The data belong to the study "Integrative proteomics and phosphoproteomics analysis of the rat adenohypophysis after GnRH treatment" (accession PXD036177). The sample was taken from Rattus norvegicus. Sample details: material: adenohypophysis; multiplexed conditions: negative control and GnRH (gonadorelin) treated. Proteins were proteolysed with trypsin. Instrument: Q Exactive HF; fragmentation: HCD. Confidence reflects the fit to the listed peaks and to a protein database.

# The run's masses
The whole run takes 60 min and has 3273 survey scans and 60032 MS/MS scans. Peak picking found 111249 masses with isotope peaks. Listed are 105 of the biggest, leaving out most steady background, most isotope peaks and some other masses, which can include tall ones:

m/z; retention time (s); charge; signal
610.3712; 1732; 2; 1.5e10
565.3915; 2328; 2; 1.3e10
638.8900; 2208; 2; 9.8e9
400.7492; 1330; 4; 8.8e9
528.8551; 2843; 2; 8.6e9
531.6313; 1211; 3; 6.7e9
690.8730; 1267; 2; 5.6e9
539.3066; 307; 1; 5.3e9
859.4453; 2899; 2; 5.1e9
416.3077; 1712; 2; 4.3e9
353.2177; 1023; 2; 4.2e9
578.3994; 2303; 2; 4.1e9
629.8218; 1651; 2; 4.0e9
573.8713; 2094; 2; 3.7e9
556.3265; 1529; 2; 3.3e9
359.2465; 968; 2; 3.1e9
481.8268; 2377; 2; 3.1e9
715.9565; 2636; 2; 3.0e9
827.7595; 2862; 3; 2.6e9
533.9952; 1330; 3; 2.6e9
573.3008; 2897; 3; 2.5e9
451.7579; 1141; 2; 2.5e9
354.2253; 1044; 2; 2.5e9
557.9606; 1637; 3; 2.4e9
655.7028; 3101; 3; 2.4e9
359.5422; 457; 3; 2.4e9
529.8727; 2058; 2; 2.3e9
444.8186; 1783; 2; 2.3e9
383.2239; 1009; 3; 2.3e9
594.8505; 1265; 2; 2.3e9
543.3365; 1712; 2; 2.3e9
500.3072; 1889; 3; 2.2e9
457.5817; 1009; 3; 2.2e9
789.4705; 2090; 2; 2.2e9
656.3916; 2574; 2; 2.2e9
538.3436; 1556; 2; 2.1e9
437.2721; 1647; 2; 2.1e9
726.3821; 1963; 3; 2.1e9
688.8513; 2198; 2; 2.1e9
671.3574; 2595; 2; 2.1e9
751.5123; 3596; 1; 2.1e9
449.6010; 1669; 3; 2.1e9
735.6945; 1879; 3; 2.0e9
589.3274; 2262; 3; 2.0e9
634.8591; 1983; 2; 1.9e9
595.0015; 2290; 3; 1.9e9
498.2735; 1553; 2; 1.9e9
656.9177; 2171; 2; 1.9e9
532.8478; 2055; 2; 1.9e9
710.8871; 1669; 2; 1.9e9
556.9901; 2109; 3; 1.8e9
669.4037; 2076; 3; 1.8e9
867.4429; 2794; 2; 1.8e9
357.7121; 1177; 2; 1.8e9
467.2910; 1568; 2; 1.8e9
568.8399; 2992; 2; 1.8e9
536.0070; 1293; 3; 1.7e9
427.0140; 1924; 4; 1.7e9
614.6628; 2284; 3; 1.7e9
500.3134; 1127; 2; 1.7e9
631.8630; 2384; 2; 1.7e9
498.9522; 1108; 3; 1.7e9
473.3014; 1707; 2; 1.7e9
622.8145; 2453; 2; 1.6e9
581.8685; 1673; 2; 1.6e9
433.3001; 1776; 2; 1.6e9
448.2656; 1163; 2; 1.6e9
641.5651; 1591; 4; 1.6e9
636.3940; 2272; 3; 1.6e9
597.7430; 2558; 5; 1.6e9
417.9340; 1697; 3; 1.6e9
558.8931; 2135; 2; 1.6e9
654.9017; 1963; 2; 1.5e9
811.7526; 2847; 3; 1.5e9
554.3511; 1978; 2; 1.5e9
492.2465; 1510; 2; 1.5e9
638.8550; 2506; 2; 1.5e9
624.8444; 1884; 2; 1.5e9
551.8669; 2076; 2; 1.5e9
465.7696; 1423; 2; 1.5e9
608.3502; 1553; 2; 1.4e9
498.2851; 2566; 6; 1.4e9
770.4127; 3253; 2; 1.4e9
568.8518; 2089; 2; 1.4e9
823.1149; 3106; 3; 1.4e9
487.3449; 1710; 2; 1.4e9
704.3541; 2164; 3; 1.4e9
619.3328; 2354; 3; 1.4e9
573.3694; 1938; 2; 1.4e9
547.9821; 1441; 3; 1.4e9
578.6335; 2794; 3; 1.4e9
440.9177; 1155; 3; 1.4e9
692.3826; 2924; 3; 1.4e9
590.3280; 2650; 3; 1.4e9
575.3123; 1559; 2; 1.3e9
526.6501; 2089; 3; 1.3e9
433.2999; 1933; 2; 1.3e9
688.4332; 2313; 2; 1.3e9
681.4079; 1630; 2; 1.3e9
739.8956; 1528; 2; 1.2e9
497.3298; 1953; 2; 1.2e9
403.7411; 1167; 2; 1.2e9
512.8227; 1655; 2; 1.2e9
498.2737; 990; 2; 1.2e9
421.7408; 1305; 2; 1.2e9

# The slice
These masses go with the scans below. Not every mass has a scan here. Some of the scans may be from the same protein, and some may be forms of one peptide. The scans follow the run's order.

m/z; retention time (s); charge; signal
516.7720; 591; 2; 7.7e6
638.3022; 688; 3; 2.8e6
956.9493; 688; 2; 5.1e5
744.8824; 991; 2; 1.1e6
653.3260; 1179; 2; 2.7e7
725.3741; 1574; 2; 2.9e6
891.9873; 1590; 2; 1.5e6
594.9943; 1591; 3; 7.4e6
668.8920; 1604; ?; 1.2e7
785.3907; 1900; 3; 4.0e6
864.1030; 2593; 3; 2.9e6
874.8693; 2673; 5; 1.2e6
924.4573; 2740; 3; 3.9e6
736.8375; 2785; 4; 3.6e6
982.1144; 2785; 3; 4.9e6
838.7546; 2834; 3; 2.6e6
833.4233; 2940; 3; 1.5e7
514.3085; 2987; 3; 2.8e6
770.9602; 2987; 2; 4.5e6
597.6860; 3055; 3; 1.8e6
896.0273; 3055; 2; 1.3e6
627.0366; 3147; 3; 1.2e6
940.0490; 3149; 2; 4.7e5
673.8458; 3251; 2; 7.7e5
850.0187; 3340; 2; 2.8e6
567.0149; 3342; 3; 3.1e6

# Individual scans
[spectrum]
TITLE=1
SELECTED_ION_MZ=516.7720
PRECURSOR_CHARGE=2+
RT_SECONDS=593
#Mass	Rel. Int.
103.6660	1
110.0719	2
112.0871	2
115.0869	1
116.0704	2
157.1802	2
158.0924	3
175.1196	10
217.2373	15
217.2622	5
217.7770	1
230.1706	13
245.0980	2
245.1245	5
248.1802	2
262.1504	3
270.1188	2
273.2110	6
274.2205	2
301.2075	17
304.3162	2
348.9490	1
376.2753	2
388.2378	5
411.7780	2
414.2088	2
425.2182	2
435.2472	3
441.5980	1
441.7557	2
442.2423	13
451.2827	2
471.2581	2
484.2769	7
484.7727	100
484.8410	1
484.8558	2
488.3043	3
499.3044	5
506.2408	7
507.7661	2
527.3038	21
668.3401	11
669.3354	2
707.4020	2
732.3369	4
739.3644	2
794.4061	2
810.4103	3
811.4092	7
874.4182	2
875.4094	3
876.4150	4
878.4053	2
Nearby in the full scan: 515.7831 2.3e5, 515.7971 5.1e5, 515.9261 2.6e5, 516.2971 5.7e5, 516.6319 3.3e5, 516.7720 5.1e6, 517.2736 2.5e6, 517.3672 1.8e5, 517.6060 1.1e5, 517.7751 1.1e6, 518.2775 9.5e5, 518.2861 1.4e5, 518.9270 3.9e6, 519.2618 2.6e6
Match: [TMT6plex]-APEPM[Oxidation]SR
Estimated confidence: 95%
From: Septin-9 (Septin9, Q9QZR6)
Ions assigned:
112.0871 R-17 immonium
158.0924 y1-17
175.1196 y1
230.1706 intact tag
245.1245 y2-17
262.1504 y2
273.2110 a1
301.2075 b1
442.2423 y4-64
484.7727 precursor-64^2
499.3044 a3
506.2408 y4
507.7661 precursor-18^2
527.3038 b3
668.3401 y6-64
732.3369 y6

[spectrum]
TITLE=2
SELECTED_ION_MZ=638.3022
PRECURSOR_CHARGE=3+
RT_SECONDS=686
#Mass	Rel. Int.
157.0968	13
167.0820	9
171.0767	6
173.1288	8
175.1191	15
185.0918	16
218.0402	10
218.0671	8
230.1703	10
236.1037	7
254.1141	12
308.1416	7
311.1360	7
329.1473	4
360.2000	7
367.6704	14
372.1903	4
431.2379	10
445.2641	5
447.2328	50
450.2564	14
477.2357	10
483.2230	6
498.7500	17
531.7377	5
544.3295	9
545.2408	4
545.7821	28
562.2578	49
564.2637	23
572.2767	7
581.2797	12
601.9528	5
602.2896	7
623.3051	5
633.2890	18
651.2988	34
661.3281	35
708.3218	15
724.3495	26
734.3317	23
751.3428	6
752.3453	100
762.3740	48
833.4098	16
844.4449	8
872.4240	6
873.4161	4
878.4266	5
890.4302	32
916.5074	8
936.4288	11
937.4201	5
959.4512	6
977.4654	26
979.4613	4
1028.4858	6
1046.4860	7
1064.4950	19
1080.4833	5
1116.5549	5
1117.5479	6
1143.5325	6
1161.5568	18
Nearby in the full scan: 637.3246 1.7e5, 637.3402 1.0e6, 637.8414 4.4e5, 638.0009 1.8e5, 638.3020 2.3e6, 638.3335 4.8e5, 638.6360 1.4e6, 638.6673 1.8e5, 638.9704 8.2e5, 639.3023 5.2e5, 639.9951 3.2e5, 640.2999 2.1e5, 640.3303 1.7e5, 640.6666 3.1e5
Match: [TMT6plex]-SC[Carbamidomethyl]SSTPSSGATVDSGQR
Estimated confidence: 99%
From: F-actin monooxygenase (Mical3, A0A8I6A4K7)
Ions assigned:
157.0968 internal-PS-28
167.0820 internal-PS-18
175.1191 y1
185.0918 internal-PS
230.1703 intact tag
329.1473 internal-PSSG
360.2000 y3
447.2328 y4
477.2357 b2
562.2578 y5
564.2637 b3
572.2767 y12-18^2
581.2797 y12^2
623.3051 a4
633.2890 b4-18
651.2988 b4
661.3281 y6
724.3495 a5
734.3317 b5-18
752.3453 b5
762.3740 y7
833.4098 y8
872.4240 y9-18
873.4161 y9-17
890.4302 y9
936.4288 b7
959.4512 y10-18
977.4654 y10
1046.4860 y11-18
1064.4950 y11
1080.4833 b9
1143.5325 y12-18
1161.5568 y12

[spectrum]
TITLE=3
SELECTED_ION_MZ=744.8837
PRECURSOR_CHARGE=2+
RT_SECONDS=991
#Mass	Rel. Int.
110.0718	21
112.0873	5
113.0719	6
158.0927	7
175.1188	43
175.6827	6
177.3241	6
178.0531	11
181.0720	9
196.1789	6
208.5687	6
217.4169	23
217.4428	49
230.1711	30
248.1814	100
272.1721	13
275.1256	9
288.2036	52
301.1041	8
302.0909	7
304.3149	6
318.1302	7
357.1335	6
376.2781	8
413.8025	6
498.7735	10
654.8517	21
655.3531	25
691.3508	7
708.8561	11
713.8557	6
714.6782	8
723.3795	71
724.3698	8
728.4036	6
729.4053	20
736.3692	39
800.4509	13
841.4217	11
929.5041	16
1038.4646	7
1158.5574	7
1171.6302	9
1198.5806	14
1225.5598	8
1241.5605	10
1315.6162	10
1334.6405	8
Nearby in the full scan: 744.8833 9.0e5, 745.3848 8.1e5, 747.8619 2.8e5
Match: none found

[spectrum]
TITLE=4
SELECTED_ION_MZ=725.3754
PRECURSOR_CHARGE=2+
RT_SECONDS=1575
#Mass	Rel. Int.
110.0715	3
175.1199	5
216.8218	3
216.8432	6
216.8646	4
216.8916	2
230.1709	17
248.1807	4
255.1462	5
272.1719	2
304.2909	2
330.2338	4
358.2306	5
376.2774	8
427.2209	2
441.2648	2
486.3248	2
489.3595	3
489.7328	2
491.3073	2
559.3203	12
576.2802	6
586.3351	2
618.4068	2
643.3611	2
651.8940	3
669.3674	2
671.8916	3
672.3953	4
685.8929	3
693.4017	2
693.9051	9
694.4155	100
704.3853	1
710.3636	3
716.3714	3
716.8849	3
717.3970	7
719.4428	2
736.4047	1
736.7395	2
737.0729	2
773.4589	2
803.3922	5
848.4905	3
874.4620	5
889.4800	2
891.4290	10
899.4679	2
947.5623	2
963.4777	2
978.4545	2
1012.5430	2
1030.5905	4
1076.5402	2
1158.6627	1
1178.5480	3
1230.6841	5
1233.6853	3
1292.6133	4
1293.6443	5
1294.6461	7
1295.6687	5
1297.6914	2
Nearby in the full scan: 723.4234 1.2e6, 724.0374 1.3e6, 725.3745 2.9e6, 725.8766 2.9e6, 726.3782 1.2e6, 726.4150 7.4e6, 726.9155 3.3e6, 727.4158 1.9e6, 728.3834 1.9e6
Match: [TMT6plex]-GSSDSLDSLSPR
Estimated confidence: 99%
From: Neurabin-1 (Ppp1r9a, O35867)
Ions assigned:
175.1199 y1
230.1709 intact tag
255.1462 y2-17
272.1719 y2
559.3203 y5
576.2802 b4
716.3714 precursor-18^2
874.4620 y8
891.4290 b7
978.4545 b8
1076.5402 y10

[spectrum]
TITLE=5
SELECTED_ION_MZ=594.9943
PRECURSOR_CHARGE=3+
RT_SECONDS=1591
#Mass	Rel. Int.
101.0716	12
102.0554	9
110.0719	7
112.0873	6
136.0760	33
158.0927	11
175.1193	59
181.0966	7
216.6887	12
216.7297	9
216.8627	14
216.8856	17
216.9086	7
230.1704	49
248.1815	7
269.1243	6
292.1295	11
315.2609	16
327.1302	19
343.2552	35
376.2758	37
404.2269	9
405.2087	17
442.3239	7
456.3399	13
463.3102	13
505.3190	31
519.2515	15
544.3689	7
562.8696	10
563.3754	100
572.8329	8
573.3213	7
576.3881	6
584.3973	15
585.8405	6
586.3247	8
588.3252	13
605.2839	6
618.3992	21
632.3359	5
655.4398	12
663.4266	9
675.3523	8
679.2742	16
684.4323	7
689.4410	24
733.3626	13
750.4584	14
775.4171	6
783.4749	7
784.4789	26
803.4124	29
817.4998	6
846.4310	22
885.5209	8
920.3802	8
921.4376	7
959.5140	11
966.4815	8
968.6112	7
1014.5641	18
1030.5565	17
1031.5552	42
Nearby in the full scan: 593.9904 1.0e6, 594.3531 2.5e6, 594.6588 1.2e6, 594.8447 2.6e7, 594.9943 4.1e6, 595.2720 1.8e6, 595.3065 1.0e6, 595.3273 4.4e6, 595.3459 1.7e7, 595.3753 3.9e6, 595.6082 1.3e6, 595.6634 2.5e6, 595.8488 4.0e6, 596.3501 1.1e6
Match: [TMT6plex]-ETQSQYQALEK[TMT6plex]
Estimated confidence: 99%
From: Neurabin-1 (Ppp1r9a, O35867)
Ions assigned:
101.0716 Q immonium
102.0554 E immonium
136.0760 Y immonium
230.1704 intact tag
376.2758 y1
505.3190 y2
588.3252 b3
618.3992 y3
675.3523 b4
689.4410 y4
775.4171 a5
803.4124 b5
817.4998 y5
966.4815 b6

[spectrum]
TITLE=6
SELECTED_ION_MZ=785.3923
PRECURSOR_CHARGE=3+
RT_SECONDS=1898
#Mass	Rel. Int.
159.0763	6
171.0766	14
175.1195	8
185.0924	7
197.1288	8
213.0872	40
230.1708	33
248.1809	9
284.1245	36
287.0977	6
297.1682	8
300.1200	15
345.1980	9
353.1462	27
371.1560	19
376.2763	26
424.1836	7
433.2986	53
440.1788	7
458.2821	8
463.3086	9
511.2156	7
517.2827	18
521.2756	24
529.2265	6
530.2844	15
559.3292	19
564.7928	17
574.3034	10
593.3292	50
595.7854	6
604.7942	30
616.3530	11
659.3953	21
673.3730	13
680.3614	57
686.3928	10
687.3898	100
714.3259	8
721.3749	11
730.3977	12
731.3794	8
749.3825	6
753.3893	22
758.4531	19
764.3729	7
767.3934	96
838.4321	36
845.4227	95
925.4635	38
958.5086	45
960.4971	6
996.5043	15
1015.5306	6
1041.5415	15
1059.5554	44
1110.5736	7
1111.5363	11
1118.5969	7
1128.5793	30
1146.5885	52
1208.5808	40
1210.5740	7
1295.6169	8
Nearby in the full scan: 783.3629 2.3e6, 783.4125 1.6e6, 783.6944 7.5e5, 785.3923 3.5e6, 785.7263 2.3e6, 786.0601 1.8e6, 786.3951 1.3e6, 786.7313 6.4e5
Match: [TMT6plex]-DLTGGGDLTSPDASASSC[Carbamidomethyl]GK[TMT6plex]
Estimated confidence: 99%
From: Neurabin-1 (Ppp1r9a, O35867)
Ions assigned:
159.0763 internal-TG
185.0924 internal-SP
213.0872 internal-PD
230.1708 intact tag
284.1245 internal-PDA
287.0977 internal-GGGD
297.1682 y3^2
300.1200 internal-SPD
345.1980 b1
371.1560 internal-SPDA
376.2763 y1
433.2986 y2
458.2821 b2
529.2265 internal-PDASAS
559.3292 b3
593.3292 y3
595.7854 y10-18^2
604.7942 y10^2
616.3530 b4
673.3730 b5
680.3614 y4
730.3977 b6
749.3825 y5-18
767.3934 y5
838.4321 y6
845.4227 b7
925.4635 y7
958.5086 b8
996.5043 y8
1041.5415 b9-18
1059.5554 b9
1111.5363 y9
1118.5969 a10
1128.5793 b10-18
1146.5885 b10
1208.5808 y10
1295.6169 y11

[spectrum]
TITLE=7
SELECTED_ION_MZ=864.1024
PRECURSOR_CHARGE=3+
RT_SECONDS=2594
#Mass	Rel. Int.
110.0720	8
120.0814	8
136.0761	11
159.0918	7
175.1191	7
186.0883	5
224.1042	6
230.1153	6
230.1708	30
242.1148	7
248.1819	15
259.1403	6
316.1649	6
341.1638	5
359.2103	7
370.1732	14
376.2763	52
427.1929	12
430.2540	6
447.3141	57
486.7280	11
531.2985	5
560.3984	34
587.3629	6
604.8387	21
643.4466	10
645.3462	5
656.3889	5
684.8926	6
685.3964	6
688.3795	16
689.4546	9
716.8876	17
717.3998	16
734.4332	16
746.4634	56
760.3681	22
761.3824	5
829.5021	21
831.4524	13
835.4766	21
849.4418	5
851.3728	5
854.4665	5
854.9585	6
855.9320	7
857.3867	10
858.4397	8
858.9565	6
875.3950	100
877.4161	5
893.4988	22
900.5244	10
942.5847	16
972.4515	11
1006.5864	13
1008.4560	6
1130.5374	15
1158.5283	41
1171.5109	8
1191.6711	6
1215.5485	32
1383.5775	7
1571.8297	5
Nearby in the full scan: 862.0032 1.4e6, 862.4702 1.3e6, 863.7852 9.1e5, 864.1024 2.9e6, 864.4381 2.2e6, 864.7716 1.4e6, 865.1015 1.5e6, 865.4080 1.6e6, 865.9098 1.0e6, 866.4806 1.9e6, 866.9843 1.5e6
Match: [TMT6plex]-EATNDDPWGPSGQLM[Oxidation]GEIAK[TMT6plex]
Estimated confidence: 99%
From: Clathrin interactor 1 (Clint1, A0A0G2JW94)
Ions assigned:
159.0918 W immonium
186.0883 internal-GQ
224.1042 internal-GPS-18
230.1708 intact tag
242.1148 internal-GPS
341.1638 internal-PWG
359.2103 b1
370.1732 internal-PSGQ
376.2763 y1
430.2540 b2
447.3141 y2
531.2985 b3
560.3984 y3
645.3462 b4
684.8926 y12-64^2
685.3964 y12-64^2 13C
688.3795 y11^2
716.8876 y12^2
746.4634 y5
760.3681 b5
829.5021 y6-64
849.4418 y14-18^2
857.3867 b6-18
875.3950 b6
893.4988 y6
942.5847 y7-64
972.4515 b7
1006.5864 y7
1130.5374 a8
1158.5283 b8
1191.6711 y9
1215.5485 b9

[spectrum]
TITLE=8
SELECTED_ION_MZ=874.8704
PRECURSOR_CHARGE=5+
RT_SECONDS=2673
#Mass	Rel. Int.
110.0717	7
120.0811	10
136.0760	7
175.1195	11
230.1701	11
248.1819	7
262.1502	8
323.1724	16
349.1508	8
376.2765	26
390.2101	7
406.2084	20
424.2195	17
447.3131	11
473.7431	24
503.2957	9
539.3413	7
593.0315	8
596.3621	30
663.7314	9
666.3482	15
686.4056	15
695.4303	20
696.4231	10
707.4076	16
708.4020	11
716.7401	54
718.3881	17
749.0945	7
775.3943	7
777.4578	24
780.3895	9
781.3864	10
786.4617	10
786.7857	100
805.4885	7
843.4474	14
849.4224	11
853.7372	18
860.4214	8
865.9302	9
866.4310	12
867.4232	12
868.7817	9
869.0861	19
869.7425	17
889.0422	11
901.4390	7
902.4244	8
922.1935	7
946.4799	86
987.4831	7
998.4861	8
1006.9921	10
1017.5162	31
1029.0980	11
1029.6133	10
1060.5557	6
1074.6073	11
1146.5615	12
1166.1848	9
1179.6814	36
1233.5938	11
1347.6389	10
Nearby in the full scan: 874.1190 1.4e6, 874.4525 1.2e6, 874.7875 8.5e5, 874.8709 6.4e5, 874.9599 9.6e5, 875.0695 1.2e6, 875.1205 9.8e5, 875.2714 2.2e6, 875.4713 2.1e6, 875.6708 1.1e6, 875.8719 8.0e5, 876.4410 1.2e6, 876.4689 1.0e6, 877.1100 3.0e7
Match: [TMT6plex]-RVEIQVPK[TMT6plex]PAEAPNC[Carbamidomethyl]PLPPQTLENSEAPMSQLQSR
Estimated confidence: 90%
From: Septin-9 (Septin9, Q9QZR6)
Ions assigned:
175.1195 y1
230.1701 intact tag
262.1502 y2
323.1724 internal-PPQ
390.2101 y3
424.2195 internal-PPQT
473.7431 y8^2
503.2957 y4
593.0315 b12^3
666.3482 internal-PPQTLE
716.7401 b15^3
718.3881 y6
749.0945 b16^3
786.7857 b17^3
849.4224 y7
889.0422 b12^2
946.4799 y8
998.4861 y18-17^2
1006.9921 y18^2
1017.5162 y9
1074.6073 b15^2
1146.5615 y10
1179.6814 b17^2
1233.5938 y11
1347.6389 y12

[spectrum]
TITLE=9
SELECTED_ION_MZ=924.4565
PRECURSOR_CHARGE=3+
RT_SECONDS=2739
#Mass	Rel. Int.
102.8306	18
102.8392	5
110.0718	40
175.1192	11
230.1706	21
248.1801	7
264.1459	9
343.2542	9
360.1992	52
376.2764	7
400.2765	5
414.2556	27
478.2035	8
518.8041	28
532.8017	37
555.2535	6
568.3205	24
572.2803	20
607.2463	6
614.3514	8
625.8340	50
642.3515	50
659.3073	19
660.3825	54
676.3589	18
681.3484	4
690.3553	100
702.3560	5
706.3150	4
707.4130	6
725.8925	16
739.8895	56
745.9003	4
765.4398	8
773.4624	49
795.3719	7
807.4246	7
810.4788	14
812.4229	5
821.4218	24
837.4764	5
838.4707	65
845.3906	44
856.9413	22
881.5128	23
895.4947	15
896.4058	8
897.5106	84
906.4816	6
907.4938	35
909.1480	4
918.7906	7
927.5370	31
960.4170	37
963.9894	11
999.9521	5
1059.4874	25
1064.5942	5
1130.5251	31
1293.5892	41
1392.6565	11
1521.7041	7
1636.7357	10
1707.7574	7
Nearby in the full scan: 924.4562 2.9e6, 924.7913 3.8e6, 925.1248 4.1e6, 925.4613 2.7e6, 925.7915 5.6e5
Match: [TMT6plex]-LTTDLPGHADEVYAVDWSPDGQR
Estimated confidence: 99%
From: Notchless protein homolog 1 (Nle1, B2GV82)
Ions assigned:
110.0718 H immonium
175.1192 y1
230.1706 intact tag
343.2542 b1
360.1992 y3
478.2035 internal-PGHAD
532.8017 b8^2
555.2535 y5-17
568.3205 b9^2
572.2803 y5
607.2463 internal-PGHADE
625.8340 b10^2
659.3073 y6
660.3825 b4
681.3484 b11-18^2
690.3553 b11^2
739.8895 b12^2
773.4624 b5
812.4229 b13-18^2
821.4218 b13^2
845.3906 y7
856.9413 b14^2
906.4816 b15^2
927.5370 b7
960.4170 y8
963.9894 b16^2
999.9521 y18^2
1059.4874 y9
1064.5942 b8
1130.5251 y10
1293.5892 y11
1392.6565 y12
1521.7041 y13
1636.7357 y14
1707.7574 y15

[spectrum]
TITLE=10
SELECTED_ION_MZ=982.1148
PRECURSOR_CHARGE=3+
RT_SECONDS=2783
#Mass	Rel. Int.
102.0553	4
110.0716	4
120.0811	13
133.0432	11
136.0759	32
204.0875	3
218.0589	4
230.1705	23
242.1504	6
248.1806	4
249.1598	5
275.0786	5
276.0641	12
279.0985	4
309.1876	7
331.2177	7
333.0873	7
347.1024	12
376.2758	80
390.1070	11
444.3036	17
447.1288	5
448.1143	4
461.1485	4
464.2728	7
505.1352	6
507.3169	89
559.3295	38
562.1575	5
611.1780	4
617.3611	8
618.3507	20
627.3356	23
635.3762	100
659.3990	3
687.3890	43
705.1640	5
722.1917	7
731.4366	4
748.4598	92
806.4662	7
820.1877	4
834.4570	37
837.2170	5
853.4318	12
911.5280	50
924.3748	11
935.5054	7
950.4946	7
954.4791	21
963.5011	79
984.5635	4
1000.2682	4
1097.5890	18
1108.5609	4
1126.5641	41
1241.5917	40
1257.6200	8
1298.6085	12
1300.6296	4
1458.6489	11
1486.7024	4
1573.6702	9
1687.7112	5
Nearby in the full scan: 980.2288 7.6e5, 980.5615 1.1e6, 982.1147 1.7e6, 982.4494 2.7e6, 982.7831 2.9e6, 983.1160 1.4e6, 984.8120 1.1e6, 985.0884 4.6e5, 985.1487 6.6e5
Match: [TMT6plex]-TIDQFEYDGC[Carbamidomethyl]DNC[Carbamidomethyl]DAYLQMK[TMT6plex]
Estimated confidence: 99%
From: SPT4 homolog, DSIF elongation factor subunit (Supt4h1, B5DEM7)
Ions assigned:
102.0553 E immonium
120.0811 F immonium
133.0432 C(cam) immonium
136.0759 Y immonium
218.0589 internal-GC[Carbamidomethyl]
230.1705 intact tag
242.1504 internal-LQ
276.0641 internal-C[Carbamidomethyl]D
279.0985 internal-YD
331.2177 b1
333.0873 internal-DGC[Carbamidomethyl]
347.1024 internal-C[Carbamidomethyl]DA
376.2758 y1
390.1070 internal-C[Carbamidomethyl]DN
444.3036 b2
447.1288 internal-GC[Carbamidomethyl]DN
448.1143 internal-DGC[Carbamidomethyl]D
461.1485 internal-NC[Carbamidomethyl]DA
505.1352 internal-DNC[Carbamidomethyl]D
507.3169 y2
559.3295 b3
617.3611 y3-18
618.3507 y3-17
635.3762 y3
687.3890 b4
731.4366 y4-17
748.4598 y4
806.4662 a5
834.4570 b5
911.5280 y5
935.5054 a6
963.5011 b6
1097.5890 y7
1108.5609 b7-18
1126.5641 b7
1241.5917 b8
1257.6200 y8
1298.6085 b9
1458.6489 b10
1486.7024 y10
1573.6702 b11
1687.7112 b12

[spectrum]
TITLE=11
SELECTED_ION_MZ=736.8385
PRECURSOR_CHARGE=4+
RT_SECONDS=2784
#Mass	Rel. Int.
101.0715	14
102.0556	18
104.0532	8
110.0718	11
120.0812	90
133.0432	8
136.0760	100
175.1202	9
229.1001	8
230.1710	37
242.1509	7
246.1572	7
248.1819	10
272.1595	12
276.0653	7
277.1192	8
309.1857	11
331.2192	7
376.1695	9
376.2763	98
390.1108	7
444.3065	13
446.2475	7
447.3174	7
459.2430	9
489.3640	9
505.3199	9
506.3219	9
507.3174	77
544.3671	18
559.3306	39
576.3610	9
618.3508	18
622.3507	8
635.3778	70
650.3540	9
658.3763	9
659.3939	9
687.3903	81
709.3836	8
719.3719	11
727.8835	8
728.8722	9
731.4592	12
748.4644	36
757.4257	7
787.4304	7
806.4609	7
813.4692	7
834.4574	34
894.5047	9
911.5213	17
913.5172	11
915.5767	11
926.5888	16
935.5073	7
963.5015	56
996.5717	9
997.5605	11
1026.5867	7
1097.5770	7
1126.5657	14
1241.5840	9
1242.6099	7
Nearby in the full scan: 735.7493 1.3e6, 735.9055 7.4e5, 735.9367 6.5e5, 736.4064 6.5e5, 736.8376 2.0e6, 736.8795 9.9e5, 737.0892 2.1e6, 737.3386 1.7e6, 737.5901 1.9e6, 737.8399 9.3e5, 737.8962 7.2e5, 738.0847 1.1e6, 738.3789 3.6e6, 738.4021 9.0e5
Same neutral mass as scan 10, at another charge and at about the same time. Recurring here: that scan's b6, b7, b8, y1, y2, y3, y4 and y5.
Match: [TMT6plex]-TIDQFEYDGC[Carbamidomethyl]DNC[Carbamidomethyl]DAYLQMK[TMT6plex]
Estimated confidence: 99%
From: SPT4 homolog, DSIF elongation factor subunit (Supt4h1, B5DEM7)
Ions assigned:
101.0715 Q immonium
102.0556 E immonium
104.0532 M immonium
120.0812 F immonium
133.0432 C(cam) immonium
136.0760 Y immonium
230.1710 intact tag
242.1509 internal-LQ
276.0653 internal-C[Carbamidomethyl]D
277.1192 internal-FE
331.2192 b1
376.2763 y1
390.1108 internal-C[Carbamidomethyl]DN
444.3065 b2
507.3174 y2
559.3306 b3
618.3508 y3-17
635.3778 y3
659.3939 a4
687.3903 b4
748.4644 y4
806.4609 a5
834.4574 b5
894.5047 y5-17
911.5213 y5
935.5073 a6
963.5015 b6
1126.5657 b7
1241.5840 b8

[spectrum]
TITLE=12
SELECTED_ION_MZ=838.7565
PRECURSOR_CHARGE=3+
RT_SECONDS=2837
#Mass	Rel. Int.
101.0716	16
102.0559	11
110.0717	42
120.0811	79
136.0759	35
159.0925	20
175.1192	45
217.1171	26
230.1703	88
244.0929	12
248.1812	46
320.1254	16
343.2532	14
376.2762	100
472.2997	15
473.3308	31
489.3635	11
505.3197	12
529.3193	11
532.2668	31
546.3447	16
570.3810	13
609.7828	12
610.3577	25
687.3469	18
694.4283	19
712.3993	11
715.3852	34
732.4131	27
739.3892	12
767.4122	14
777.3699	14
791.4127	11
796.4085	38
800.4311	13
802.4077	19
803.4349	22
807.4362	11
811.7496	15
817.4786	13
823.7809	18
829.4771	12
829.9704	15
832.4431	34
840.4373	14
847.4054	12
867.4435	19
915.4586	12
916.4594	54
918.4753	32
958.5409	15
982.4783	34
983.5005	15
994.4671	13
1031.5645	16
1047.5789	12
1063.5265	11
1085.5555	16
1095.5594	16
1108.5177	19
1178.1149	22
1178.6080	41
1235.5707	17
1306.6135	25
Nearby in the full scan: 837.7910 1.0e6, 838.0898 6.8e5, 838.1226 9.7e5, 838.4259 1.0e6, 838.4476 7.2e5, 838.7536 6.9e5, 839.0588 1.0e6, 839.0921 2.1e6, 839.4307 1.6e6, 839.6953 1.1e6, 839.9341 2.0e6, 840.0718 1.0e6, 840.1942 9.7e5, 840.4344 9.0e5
Match: [TMT6plex]-ELGGESNFGDALLDAGESM[Oxidation]K[TMT6plex]
Estimated confidence: 98%
From: Endophilin-A2 (Sh3gl1, O35964)
Ions assigned:
102.0559 E immonium
120.0811 F immonium
230.1703 intact tag
244.0929 internal-GGE
320.1254 internal-FGD
376.2762 y1
472.2997 b2
529.3193 b3
546.3447 y3-64
715.3852 b5
732.4131 y5-64
739.3892 y4
796.4085 y5
802.4077 b6
867.4435 y6
916.4594 b7
918.4753 y7-64
982.4783 y7
1031.5645 y8-64
1063.5265 b8
1095.5594 y8
1235.5707 b10
1306.6135 b11

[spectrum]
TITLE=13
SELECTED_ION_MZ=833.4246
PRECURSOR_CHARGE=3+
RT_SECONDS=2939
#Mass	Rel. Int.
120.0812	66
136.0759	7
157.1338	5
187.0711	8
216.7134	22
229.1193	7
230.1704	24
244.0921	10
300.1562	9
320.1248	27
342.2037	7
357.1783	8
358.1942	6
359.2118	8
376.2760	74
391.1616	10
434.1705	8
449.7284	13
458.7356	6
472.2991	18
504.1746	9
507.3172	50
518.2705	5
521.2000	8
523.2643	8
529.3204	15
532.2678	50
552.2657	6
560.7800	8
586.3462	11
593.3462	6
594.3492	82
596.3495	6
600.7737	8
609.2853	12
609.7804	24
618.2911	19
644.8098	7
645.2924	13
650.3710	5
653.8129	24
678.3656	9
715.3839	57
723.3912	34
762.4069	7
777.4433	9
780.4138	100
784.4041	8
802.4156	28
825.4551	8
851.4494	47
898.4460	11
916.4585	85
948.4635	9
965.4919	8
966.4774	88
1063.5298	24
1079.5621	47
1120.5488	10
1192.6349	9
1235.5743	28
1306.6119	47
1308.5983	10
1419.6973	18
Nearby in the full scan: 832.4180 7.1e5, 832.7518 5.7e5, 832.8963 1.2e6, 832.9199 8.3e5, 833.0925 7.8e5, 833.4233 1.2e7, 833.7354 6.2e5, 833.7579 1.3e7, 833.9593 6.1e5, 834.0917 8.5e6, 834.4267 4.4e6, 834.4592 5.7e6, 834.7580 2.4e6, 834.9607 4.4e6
Relative to scan 12, this peptide measures about 16.00 Da lighter. The peaks in common include that scan's b3, b5, b6, b7, b8, b10, b11 and y1. Moved by the same mass: that scan's y4 to 723.3912, y5 to 780.4138, y6 to 851.4494, y7 to 966.4774, y8 to 1079.5621.
Match: [TMT6plex]-ELGGESNFGDALLDAGESMK[TMT6plex]
Estimated confidence: 99%
From: Endophilin-A2 (Sh3gl1, O35964)
Ions assigned:
120.0812 F immonium
187.0711 internal-GE
229.1193 internal-LD
230.1704 intact tag
244.0921 internal-GGE
300.1562 internal-DAL
320.1248 internal-FGD
342.2037 internal-LLD
357.1783 internal-LGGE
359.2118 b1
376.2760 y1
391.1616 internal-FGDA
434.1705 internal-NFGD
472.2991 b2
507.3172 y2
529.3204 b3
586.3462 b4
594.3492 y3
715.3839 b5
723.3912 y4
762.4069 y5-18
780.4138 y5
784.4041 b6-18
802.4156 b6
851.4494 y6
898.4460 b7-18
916.4585 b7
948.4635 y7-18
966.4774 y7
1063.5298 b8
1079.5621 y8
1120.5488 b9
1235.5743 b10
1306.6119 b11
1419.6973 b12

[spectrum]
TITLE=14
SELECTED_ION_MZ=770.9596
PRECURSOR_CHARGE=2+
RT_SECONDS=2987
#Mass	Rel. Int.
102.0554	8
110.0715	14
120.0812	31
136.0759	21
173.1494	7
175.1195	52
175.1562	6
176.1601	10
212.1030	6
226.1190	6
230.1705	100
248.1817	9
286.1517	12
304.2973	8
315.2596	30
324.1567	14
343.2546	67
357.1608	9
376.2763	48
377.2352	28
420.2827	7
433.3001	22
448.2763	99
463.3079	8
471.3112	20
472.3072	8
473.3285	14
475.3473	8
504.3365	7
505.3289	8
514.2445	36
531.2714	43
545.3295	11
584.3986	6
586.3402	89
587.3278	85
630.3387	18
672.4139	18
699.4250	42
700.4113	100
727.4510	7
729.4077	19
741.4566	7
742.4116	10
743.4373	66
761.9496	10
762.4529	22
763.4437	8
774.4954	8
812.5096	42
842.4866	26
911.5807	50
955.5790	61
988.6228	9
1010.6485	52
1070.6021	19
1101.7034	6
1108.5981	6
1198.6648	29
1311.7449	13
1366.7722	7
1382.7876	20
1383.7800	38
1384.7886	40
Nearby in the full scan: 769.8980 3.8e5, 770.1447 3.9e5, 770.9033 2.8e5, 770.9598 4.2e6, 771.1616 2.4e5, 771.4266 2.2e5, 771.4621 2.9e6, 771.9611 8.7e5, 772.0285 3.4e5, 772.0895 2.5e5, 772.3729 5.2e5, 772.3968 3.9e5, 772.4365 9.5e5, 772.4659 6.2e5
Match: [TMT6plex]-LQDLLVVPMQR
Estimated confidence: 99%
From: Vav guanine nucleotide exchange factor 2 (Vav2, A0ABK0LN59)
Ions assigned:
175.1195 y1
230.1705 intact tag
286.1517 y2-17
315.2596 a1
343.2546 b1
357.1608 internal-PMQ
471.3112 b2
514.2445 y4-17
531.2714 y4
586.3402 b3
630.3387 y5
699.4250 b4
729.4077 y6
761.9496 precursor-18^2
762.4529 precursor-17^2
812.5096 b5
842.4866 y7
911.5807 b6
955.5790 y8
1010.6485 b7
1070.6021 y9
1198.6648 y10

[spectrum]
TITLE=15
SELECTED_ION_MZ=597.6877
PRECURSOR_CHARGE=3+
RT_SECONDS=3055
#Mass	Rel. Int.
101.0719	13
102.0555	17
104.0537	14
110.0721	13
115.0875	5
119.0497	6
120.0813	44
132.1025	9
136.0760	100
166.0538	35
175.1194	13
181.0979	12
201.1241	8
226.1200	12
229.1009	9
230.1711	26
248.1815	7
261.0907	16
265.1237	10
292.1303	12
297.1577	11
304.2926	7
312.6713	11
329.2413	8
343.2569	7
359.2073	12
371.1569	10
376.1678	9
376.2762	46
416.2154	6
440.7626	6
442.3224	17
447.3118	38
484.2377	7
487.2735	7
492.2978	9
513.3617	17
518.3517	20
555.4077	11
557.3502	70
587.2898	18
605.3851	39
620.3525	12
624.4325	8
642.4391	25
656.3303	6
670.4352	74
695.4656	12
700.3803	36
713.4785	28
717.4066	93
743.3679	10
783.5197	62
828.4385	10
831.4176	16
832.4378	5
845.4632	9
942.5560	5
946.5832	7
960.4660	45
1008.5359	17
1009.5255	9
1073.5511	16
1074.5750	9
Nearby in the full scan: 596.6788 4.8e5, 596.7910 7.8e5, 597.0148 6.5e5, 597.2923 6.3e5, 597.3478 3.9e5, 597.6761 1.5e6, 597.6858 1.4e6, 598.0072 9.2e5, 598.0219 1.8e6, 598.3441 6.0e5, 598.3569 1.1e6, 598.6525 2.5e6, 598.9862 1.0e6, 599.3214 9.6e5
Match: [TMT6plex]-IVDIIYQPQAVFR
Estimated confidence: 99%
From: Notchless protein homolog 1 (Nle1, B2GV82)
Ions assigned:
101.0719 Q immonium
120.0813 F immonium
136.0760 Y immonium
175.1194 y1
226.1200 internal-QP
230.1711 intact tag
292.1303 internal-YQ
297.1577 internal-PQA
343.2569 b1
359.2073 y6^2
442.3224 b2
492.2978 y4
557.3502 b3
620.3525 y5
642.4391 a4
670.4352 b4
700.3803 y6-17
717.4066 y6
783.5197 b5
828.4385 y7-17
845.4632 y7
946.5832 b6
1008.5359 y8

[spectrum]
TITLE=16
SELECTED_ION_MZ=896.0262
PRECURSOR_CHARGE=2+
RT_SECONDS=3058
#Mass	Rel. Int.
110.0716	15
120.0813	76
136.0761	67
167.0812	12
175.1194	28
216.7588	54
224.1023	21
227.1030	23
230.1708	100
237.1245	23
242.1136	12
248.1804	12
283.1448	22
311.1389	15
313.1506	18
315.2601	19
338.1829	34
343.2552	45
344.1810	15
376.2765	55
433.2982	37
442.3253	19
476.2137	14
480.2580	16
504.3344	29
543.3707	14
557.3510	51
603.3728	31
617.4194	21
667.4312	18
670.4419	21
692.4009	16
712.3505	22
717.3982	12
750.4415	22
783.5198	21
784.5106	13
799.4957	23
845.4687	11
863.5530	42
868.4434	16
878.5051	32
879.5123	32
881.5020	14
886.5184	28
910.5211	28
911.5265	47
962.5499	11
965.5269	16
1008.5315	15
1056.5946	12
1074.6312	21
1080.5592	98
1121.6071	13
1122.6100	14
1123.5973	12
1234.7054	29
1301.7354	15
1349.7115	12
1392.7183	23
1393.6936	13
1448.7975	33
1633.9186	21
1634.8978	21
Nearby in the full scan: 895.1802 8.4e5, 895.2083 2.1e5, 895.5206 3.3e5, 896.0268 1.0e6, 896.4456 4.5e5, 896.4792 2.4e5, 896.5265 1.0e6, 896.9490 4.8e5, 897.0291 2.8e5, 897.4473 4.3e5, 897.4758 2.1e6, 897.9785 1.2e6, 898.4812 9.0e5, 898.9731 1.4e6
The same neutral mass as scan 15, in a different charge state and at about the same time. The peaks in common include that scan's b2, b3, b4, b5, y1, y6, y7 and y8.
Match: [TMT6plex]-IVDIIYQPQAVFR
Estimated confidence: 99%
From: Notchless protein homolog 1 (Nle1, B2GV82)
Ions assigned:
120.0813 F immonium
136.0761 Y immonium
175.1194 y1
230.1708 intact tag
315.2601 a1
343.2552 b1
442.3253 b2
557.3510 b3
670.4419 b4
717.3982 y6
783.5198 b5
845.4687 y7
1008.5315 y8
1074.6312 b7
1121.6071 y9
1122.6100 y9 13C
1234.7054 y10
1349.7115 y11
1448.7975 y12

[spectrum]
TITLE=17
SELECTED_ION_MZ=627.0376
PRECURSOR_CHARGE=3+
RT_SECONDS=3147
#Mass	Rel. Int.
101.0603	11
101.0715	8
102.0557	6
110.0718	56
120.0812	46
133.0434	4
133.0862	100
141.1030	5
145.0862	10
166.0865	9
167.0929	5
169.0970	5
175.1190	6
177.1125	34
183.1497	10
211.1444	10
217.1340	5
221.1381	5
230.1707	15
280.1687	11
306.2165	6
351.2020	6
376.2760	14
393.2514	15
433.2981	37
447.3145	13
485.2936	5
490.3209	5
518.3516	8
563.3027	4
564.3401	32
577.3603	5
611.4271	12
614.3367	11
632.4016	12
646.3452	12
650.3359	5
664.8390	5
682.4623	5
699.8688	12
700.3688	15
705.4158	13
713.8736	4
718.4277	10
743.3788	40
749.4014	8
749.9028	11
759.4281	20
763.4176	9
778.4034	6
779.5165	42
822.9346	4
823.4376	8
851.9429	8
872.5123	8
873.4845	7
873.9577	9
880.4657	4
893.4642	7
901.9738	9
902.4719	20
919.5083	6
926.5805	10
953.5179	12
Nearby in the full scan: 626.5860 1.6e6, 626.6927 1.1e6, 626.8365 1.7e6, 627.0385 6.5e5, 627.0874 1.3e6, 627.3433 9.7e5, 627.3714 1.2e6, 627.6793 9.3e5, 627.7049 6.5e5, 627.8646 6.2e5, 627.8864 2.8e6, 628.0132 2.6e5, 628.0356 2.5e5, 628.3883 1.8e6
Match: [TMT6plex]-SPAEEPLFPAPLLLR
Estimated confidence: 99%
From: F-actin monooxygenase (Mical3, A0A8I6A4K7)
Ions assigned:
102.0557 E immonium
120.0812 F immonium
175.1190 y1
230.1707 intact tag
306.2165 y5^2
485.2936 b3
611.4271 y5
614.3367 b4
682.4623 y6
743.3788 b5
779.5165 y7
926.5805 y8
953.5179 b7

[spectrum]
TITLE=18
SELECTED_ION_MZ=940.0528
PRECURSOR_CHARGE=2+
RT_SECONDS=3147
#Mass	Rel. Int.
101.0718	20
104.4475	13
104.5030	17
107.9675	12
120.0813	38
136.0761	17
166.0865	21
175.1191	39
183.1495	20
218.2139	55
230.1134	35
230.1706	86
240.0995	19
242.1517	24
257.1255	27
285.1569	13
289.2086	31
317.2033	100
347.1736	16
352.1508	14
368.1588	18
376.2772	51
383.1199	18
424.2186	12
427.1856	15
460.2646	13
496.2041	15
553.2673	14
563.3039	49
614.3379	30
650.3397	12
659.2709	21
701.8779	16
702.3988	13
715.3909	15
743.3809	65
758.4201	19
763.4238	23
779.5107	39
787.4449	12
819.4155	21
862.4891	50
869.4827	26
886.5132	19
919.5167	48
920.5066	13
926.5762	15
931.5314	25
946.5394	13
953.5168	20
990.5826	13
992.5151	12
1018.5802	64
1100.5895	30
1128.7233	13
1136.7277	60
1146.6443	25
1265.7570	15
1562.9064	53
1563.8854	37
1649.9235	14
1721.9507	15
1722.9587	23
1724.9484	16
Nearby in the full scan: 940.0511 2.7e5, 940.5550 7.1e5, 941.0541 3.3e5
Same neutral mass as scan 17, at another charge and at about the same time. The peaks in common include scan 17's b4, b5, b7, y1, y7 and y8.
Match: [TMT6plex]-SPAEEPLFPAPLLLR
Estimated confidence: 90%
From: F-actin monooxygenase (Mical3, A0A8I6A4K7)
Ions assigned:
120.0813 F immonium
175.1191 y1
230.1706 intact tag
289.2086 a1
317.2033 b1
427.1856 internal-PAEE
614.3379 b4
743.3809 b5
779.5107 y7
926.5762 y8
931.5314 precursor-17^2
953.5168 b7
1100.5895 b8
1136.7277 y10
1265.7570 y11
1562.9064 y14

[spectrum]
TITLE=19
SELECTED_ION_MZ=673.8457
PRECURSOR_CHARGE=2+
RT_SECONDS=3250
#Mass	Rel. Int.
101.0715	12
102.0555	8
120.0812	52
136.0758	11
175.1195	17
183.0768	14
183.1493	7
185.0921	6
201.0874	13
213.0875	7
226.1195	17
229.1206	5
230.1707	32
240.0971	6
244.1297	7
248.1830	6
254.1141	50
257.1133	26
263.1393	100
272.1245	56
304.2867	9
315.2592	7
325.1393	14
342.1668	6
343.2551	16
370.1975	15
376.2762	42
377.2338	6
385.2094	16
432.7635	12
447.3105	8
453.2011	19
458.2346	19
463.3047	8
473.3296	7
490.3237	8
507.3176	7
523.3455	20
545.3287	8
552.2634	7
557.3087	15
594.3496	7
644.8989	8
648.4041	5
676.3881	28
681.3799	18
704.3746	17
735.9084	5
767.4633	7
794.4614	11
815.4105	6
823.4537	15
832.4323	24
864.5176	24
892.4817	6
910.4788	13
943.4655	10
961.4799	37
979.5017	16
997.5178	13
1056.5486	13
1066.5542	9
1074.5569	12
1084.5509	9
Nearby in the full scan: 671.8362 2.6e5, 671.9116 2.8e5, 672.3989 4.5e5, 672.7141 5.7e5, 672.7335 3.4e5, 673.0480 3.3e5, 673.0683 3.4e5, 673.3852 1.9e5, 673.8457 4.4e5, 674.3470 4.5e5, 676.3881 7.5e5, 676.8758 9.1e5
Match: [TMT6plex]-IFGEFSSSPF
Estimated confidence: 99%
From: DnaJ homolog subfamily A member 3, mitochondrial (Dnaja3, A6K4R9)
Ions assigned:
102.0555 E immonium
120.0812 F immonium
230.1707 intact tag
254.1141 internal-SSP-18
263.1393 y2
272.1245 internal-SSP
315.2592 a1
343.2551 b1
490.3237 b2
676.3881 b4
823.4537 b5
892.4817 b6-18
910.4788 b6
979.5017 b7-18
997.5178 b7
1084.5509 b8

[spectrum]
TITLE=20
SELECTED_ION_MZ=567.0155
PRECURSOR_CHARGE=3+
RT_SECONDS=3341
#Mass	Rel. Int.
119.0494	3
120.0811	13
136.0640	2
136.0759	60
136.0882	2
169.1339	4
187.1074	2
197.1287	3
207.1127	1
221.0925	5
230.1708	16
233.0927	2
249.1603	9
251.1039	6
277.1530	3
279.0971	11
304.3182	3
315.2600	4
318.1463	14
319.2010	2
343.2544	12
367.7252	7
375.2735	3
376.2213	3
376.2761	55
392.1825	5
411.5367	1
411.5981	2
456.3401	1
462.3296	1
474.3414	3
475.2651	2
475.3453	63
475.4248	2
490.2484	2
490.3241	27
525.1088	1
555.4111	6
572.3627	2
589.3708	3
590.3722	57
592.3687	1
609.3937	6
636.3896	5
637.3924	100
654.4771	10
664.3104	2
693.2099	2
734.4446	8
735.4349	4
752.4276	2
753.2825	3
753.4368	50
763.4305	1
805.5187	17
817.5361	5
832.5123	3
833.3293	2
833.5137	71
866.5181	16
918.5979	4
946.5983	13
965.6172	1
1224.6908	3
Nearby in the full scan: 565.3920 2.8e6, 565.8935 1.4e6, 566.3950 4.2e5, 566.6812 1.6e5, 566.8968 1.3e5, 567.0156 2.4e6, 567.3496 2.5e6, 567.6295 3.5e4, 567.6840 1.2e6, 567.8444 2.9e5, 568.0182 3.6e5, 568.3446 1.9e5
Match: [TMT6plex]-LFFPVIYDVK[TMT6plex]
Estimated confidence: 99%
From: poly(A)-specific ribonuclease (Cnot7, A0ABZ3NNN6)
Ions assigned:
120.0811 F immonium
136.0759 Y immonium
169.1339 internal-PV-28
197.1287 internal-PV
230.1708 intact tag
249.1603 internal-IY-28
251.1039 internal-YD-28
277.1530 internal-IY
279.0971 internal-YD
315.2600 a1
343.2544 b1
376.2213 internal-VIY
376.2761 y1
392.1825 internal-IYD
462.3296 a2
475.3453 y2
490.3241 b2
572.3627 y3-18
590.3722 y3
609.3937 a3
637.3924 b3
734.4446 b4
753.4368 y4
805.5187 a5
833.5137 b5
866.5181 y5
918.5979 a6
946.5983 b6
1224.6908 b8

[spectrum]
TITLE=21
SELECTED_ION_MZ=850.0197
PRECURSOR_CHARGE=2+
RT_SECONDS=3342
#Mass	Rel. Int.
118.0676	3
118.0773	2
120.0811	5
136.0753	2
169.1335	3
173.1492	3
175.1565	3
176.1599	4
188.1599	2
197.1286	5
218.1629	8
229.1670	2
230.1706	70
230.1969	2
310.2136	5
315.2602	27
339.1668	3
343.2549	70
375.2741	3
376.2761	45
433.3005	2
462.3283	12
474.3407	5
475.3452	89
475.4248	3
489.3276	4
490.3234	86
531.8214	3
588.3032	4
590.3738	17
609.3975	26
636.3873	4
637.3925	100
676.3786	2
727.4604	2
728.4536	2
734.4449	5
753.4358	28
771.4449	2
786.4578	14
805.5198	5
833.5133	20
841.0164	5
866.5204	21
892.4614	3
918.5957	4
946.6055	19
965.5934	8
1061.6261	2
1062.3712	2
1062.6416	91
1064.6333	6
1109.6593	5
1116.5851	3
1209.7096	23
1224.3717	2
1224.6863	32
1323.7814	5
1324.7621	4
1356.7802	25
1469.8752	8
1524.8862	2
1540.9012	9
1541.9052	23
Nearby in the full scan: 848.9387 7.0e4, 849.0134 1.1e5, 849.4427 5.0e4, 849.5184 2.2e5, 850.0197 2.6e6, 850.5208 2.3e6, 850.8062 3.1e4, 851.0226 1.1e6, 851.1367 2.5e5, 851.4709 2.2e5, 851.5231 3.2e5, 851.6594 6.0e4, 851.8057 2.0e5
Same neutral mass as scan 20, at another charge and at about the same time. Shared peaks include that scan's b5, b6, b8, y1, y2, y3, y4 and y5.
Match: [TMT6plex]-LFFPVIYDVK[TMT6plex]
Estimated confidence: 99%
From: poly(A)-specific ribonuclease (Cnot7, A0ABZ3NNN6)
Ions assigned:
120.0811 F immonium
136.0753 Y immonium
169.1335 internal-PV-28
197.1286 internal-PV
230.1706 intact tag
310.2136 internal-PVI
315.2602 a1
343.2549 b1
376.2761 y1
462.3283 a2
475.3452 y2
490.3234 b2
531.8214 y7^2
588.3032 internal-PVIYD
590.3738 y3
609.3975 a3
637.3925 b3
734.4449 b4
753.4358 y4
805.5198 a5
833.5133 b5
841.0164 precursor-18^2
866.5204 y5
946.6055 b6
965.5934 y6
1062.6416 y7
1109.6593 b7
1209.7096 y8
1224.6863 b8
1356.7802 y9

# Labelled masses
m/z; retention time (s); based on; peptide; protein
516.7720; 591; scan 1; [TMT6plex]-APEPM[Oxidation]SR; Septin9
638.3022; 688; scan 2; [TMT6plex]-SC[Carbamidomethyl]SSTPSSGATVDSGQR; Mical3
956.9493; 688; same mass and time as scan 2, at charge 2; [TMT6plex]-SC[Carbamidomethyl]SSTPSSGATVDSGQR; Mical3
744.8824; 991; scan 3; not assigned; -
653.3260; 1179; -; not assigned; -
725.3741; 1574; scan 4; [TMT6plex]-GSSDSLDSLSPR; Ppp1r9a
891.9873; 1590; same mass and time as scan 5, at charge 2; [TMT6plex]-ETQSQYQALEK[TMT6plex]; Ppp1r9a
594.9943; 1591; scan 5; [TMT6plex]-ETQSQYQALEK[TMT6plex]; Ppp1r9a
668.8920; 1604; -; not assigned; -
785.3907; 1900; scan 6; [TMT6plex]-DLTGGGDLTSPDASASSC[Carbamidomethyl]GK[TMT6plex]; Ppp1r9a
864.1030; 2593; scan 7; [TMT6plex]-EATNDDPWGPSGQLM[Oxidation]GEIAK[TMT6plex]; Clint1
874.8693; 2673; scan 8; [TMT6plex]-RVEIQVPK[TMT6plex]PAEAPNC[Carbamidomethyl]PLPPQTLENSEAPMSQLQSR; Septin9
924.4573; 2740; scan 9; [TMT6plex]-LTTDLPGHADEVYAVDWSPDGQR; Nle1
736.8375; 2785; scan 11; [TMT6plex]-TIDQFEYDGC[Carbamidomethyl]DNC[Carbamidomethyl]DAYLQMK[TMT6plex]; Supt4h1
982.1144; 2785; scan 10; [TMT6plex]-TIDQFEYDGC[Carbamidomethyl]DNC[Carbamidomethyl]DAYLQMK[TMT6plex]; Supt4h1
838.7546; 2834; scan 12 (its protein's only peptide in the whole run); [TMT6plex]-ELGGESNFGDALLDAGESM[Oxidation]K[TMT6plex]; Sh3gl1 (rests on one peptide)
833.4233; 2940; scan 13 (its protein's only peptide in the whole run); [TMT6plex]-ELGGESNFGDALLDAGESMK[TMT6plex]; Sh3gl1 (rests on one peptide)
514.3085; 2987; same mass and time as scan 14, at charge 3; [TMT6plex]-LQDLLVVPMQR; Vav2
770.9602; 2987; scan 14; [TMT6plex]-LQDLLVVPMQR; Vav2
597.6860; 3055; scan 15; [TMT6plex]-IVDIIYQPQAVFR; Nle1
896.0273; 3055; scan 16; [TMT6plex]-IVDIIYQPQAVFR; Nle1
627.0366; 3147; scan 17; [TMT6plex]-SPAEEPLFPAPLLLR; Mical3
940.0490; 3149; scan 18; [TMT6plex]-SPAEEPLFPAPLLLR; Mical3
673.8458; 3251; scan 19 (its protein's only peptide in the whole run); [TMT6plex]-IFGEFSSSPF; Dnaja3 (rests on one peptide)
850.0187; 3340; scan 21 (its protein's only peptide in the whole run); [TMT6plex]-LFFPVIYDVK[TMT6plex]; Cnot7 (rests on one peptide)
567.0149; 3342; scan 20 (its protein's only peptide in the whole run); [TMT6plex]-LFFPVIYDVK[TMT6plex]; Cnot7 (rests on one peptide)

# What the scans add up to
- Scans 1 and 8: 2 peptides of Septin-9 (Septin9, Q9QZR6). These scans cover residues 82-88 and 170-204 of its 564 residues.
- Scans 2, 17 and 18: 2 peptides of F-actin monooxygenase (Mical3, A0A8I6A4K7). These scans cover residues 1391-1405 and 1957-1973 of its 2200 residues.
- Scans 4, 5 and 6: 3 peptides of Neurabin-1 (Ppp1r9a, O35867). These scans cover residues 183-194, 363-382 and 753-763 of its 1095 residues.
- Scans 9, 15 and 16: 2 peptides of Notchless protein homolog 1 (Nle1, B2GV82). These scans cover residues 89-101 and 450-472 of its 487 residues.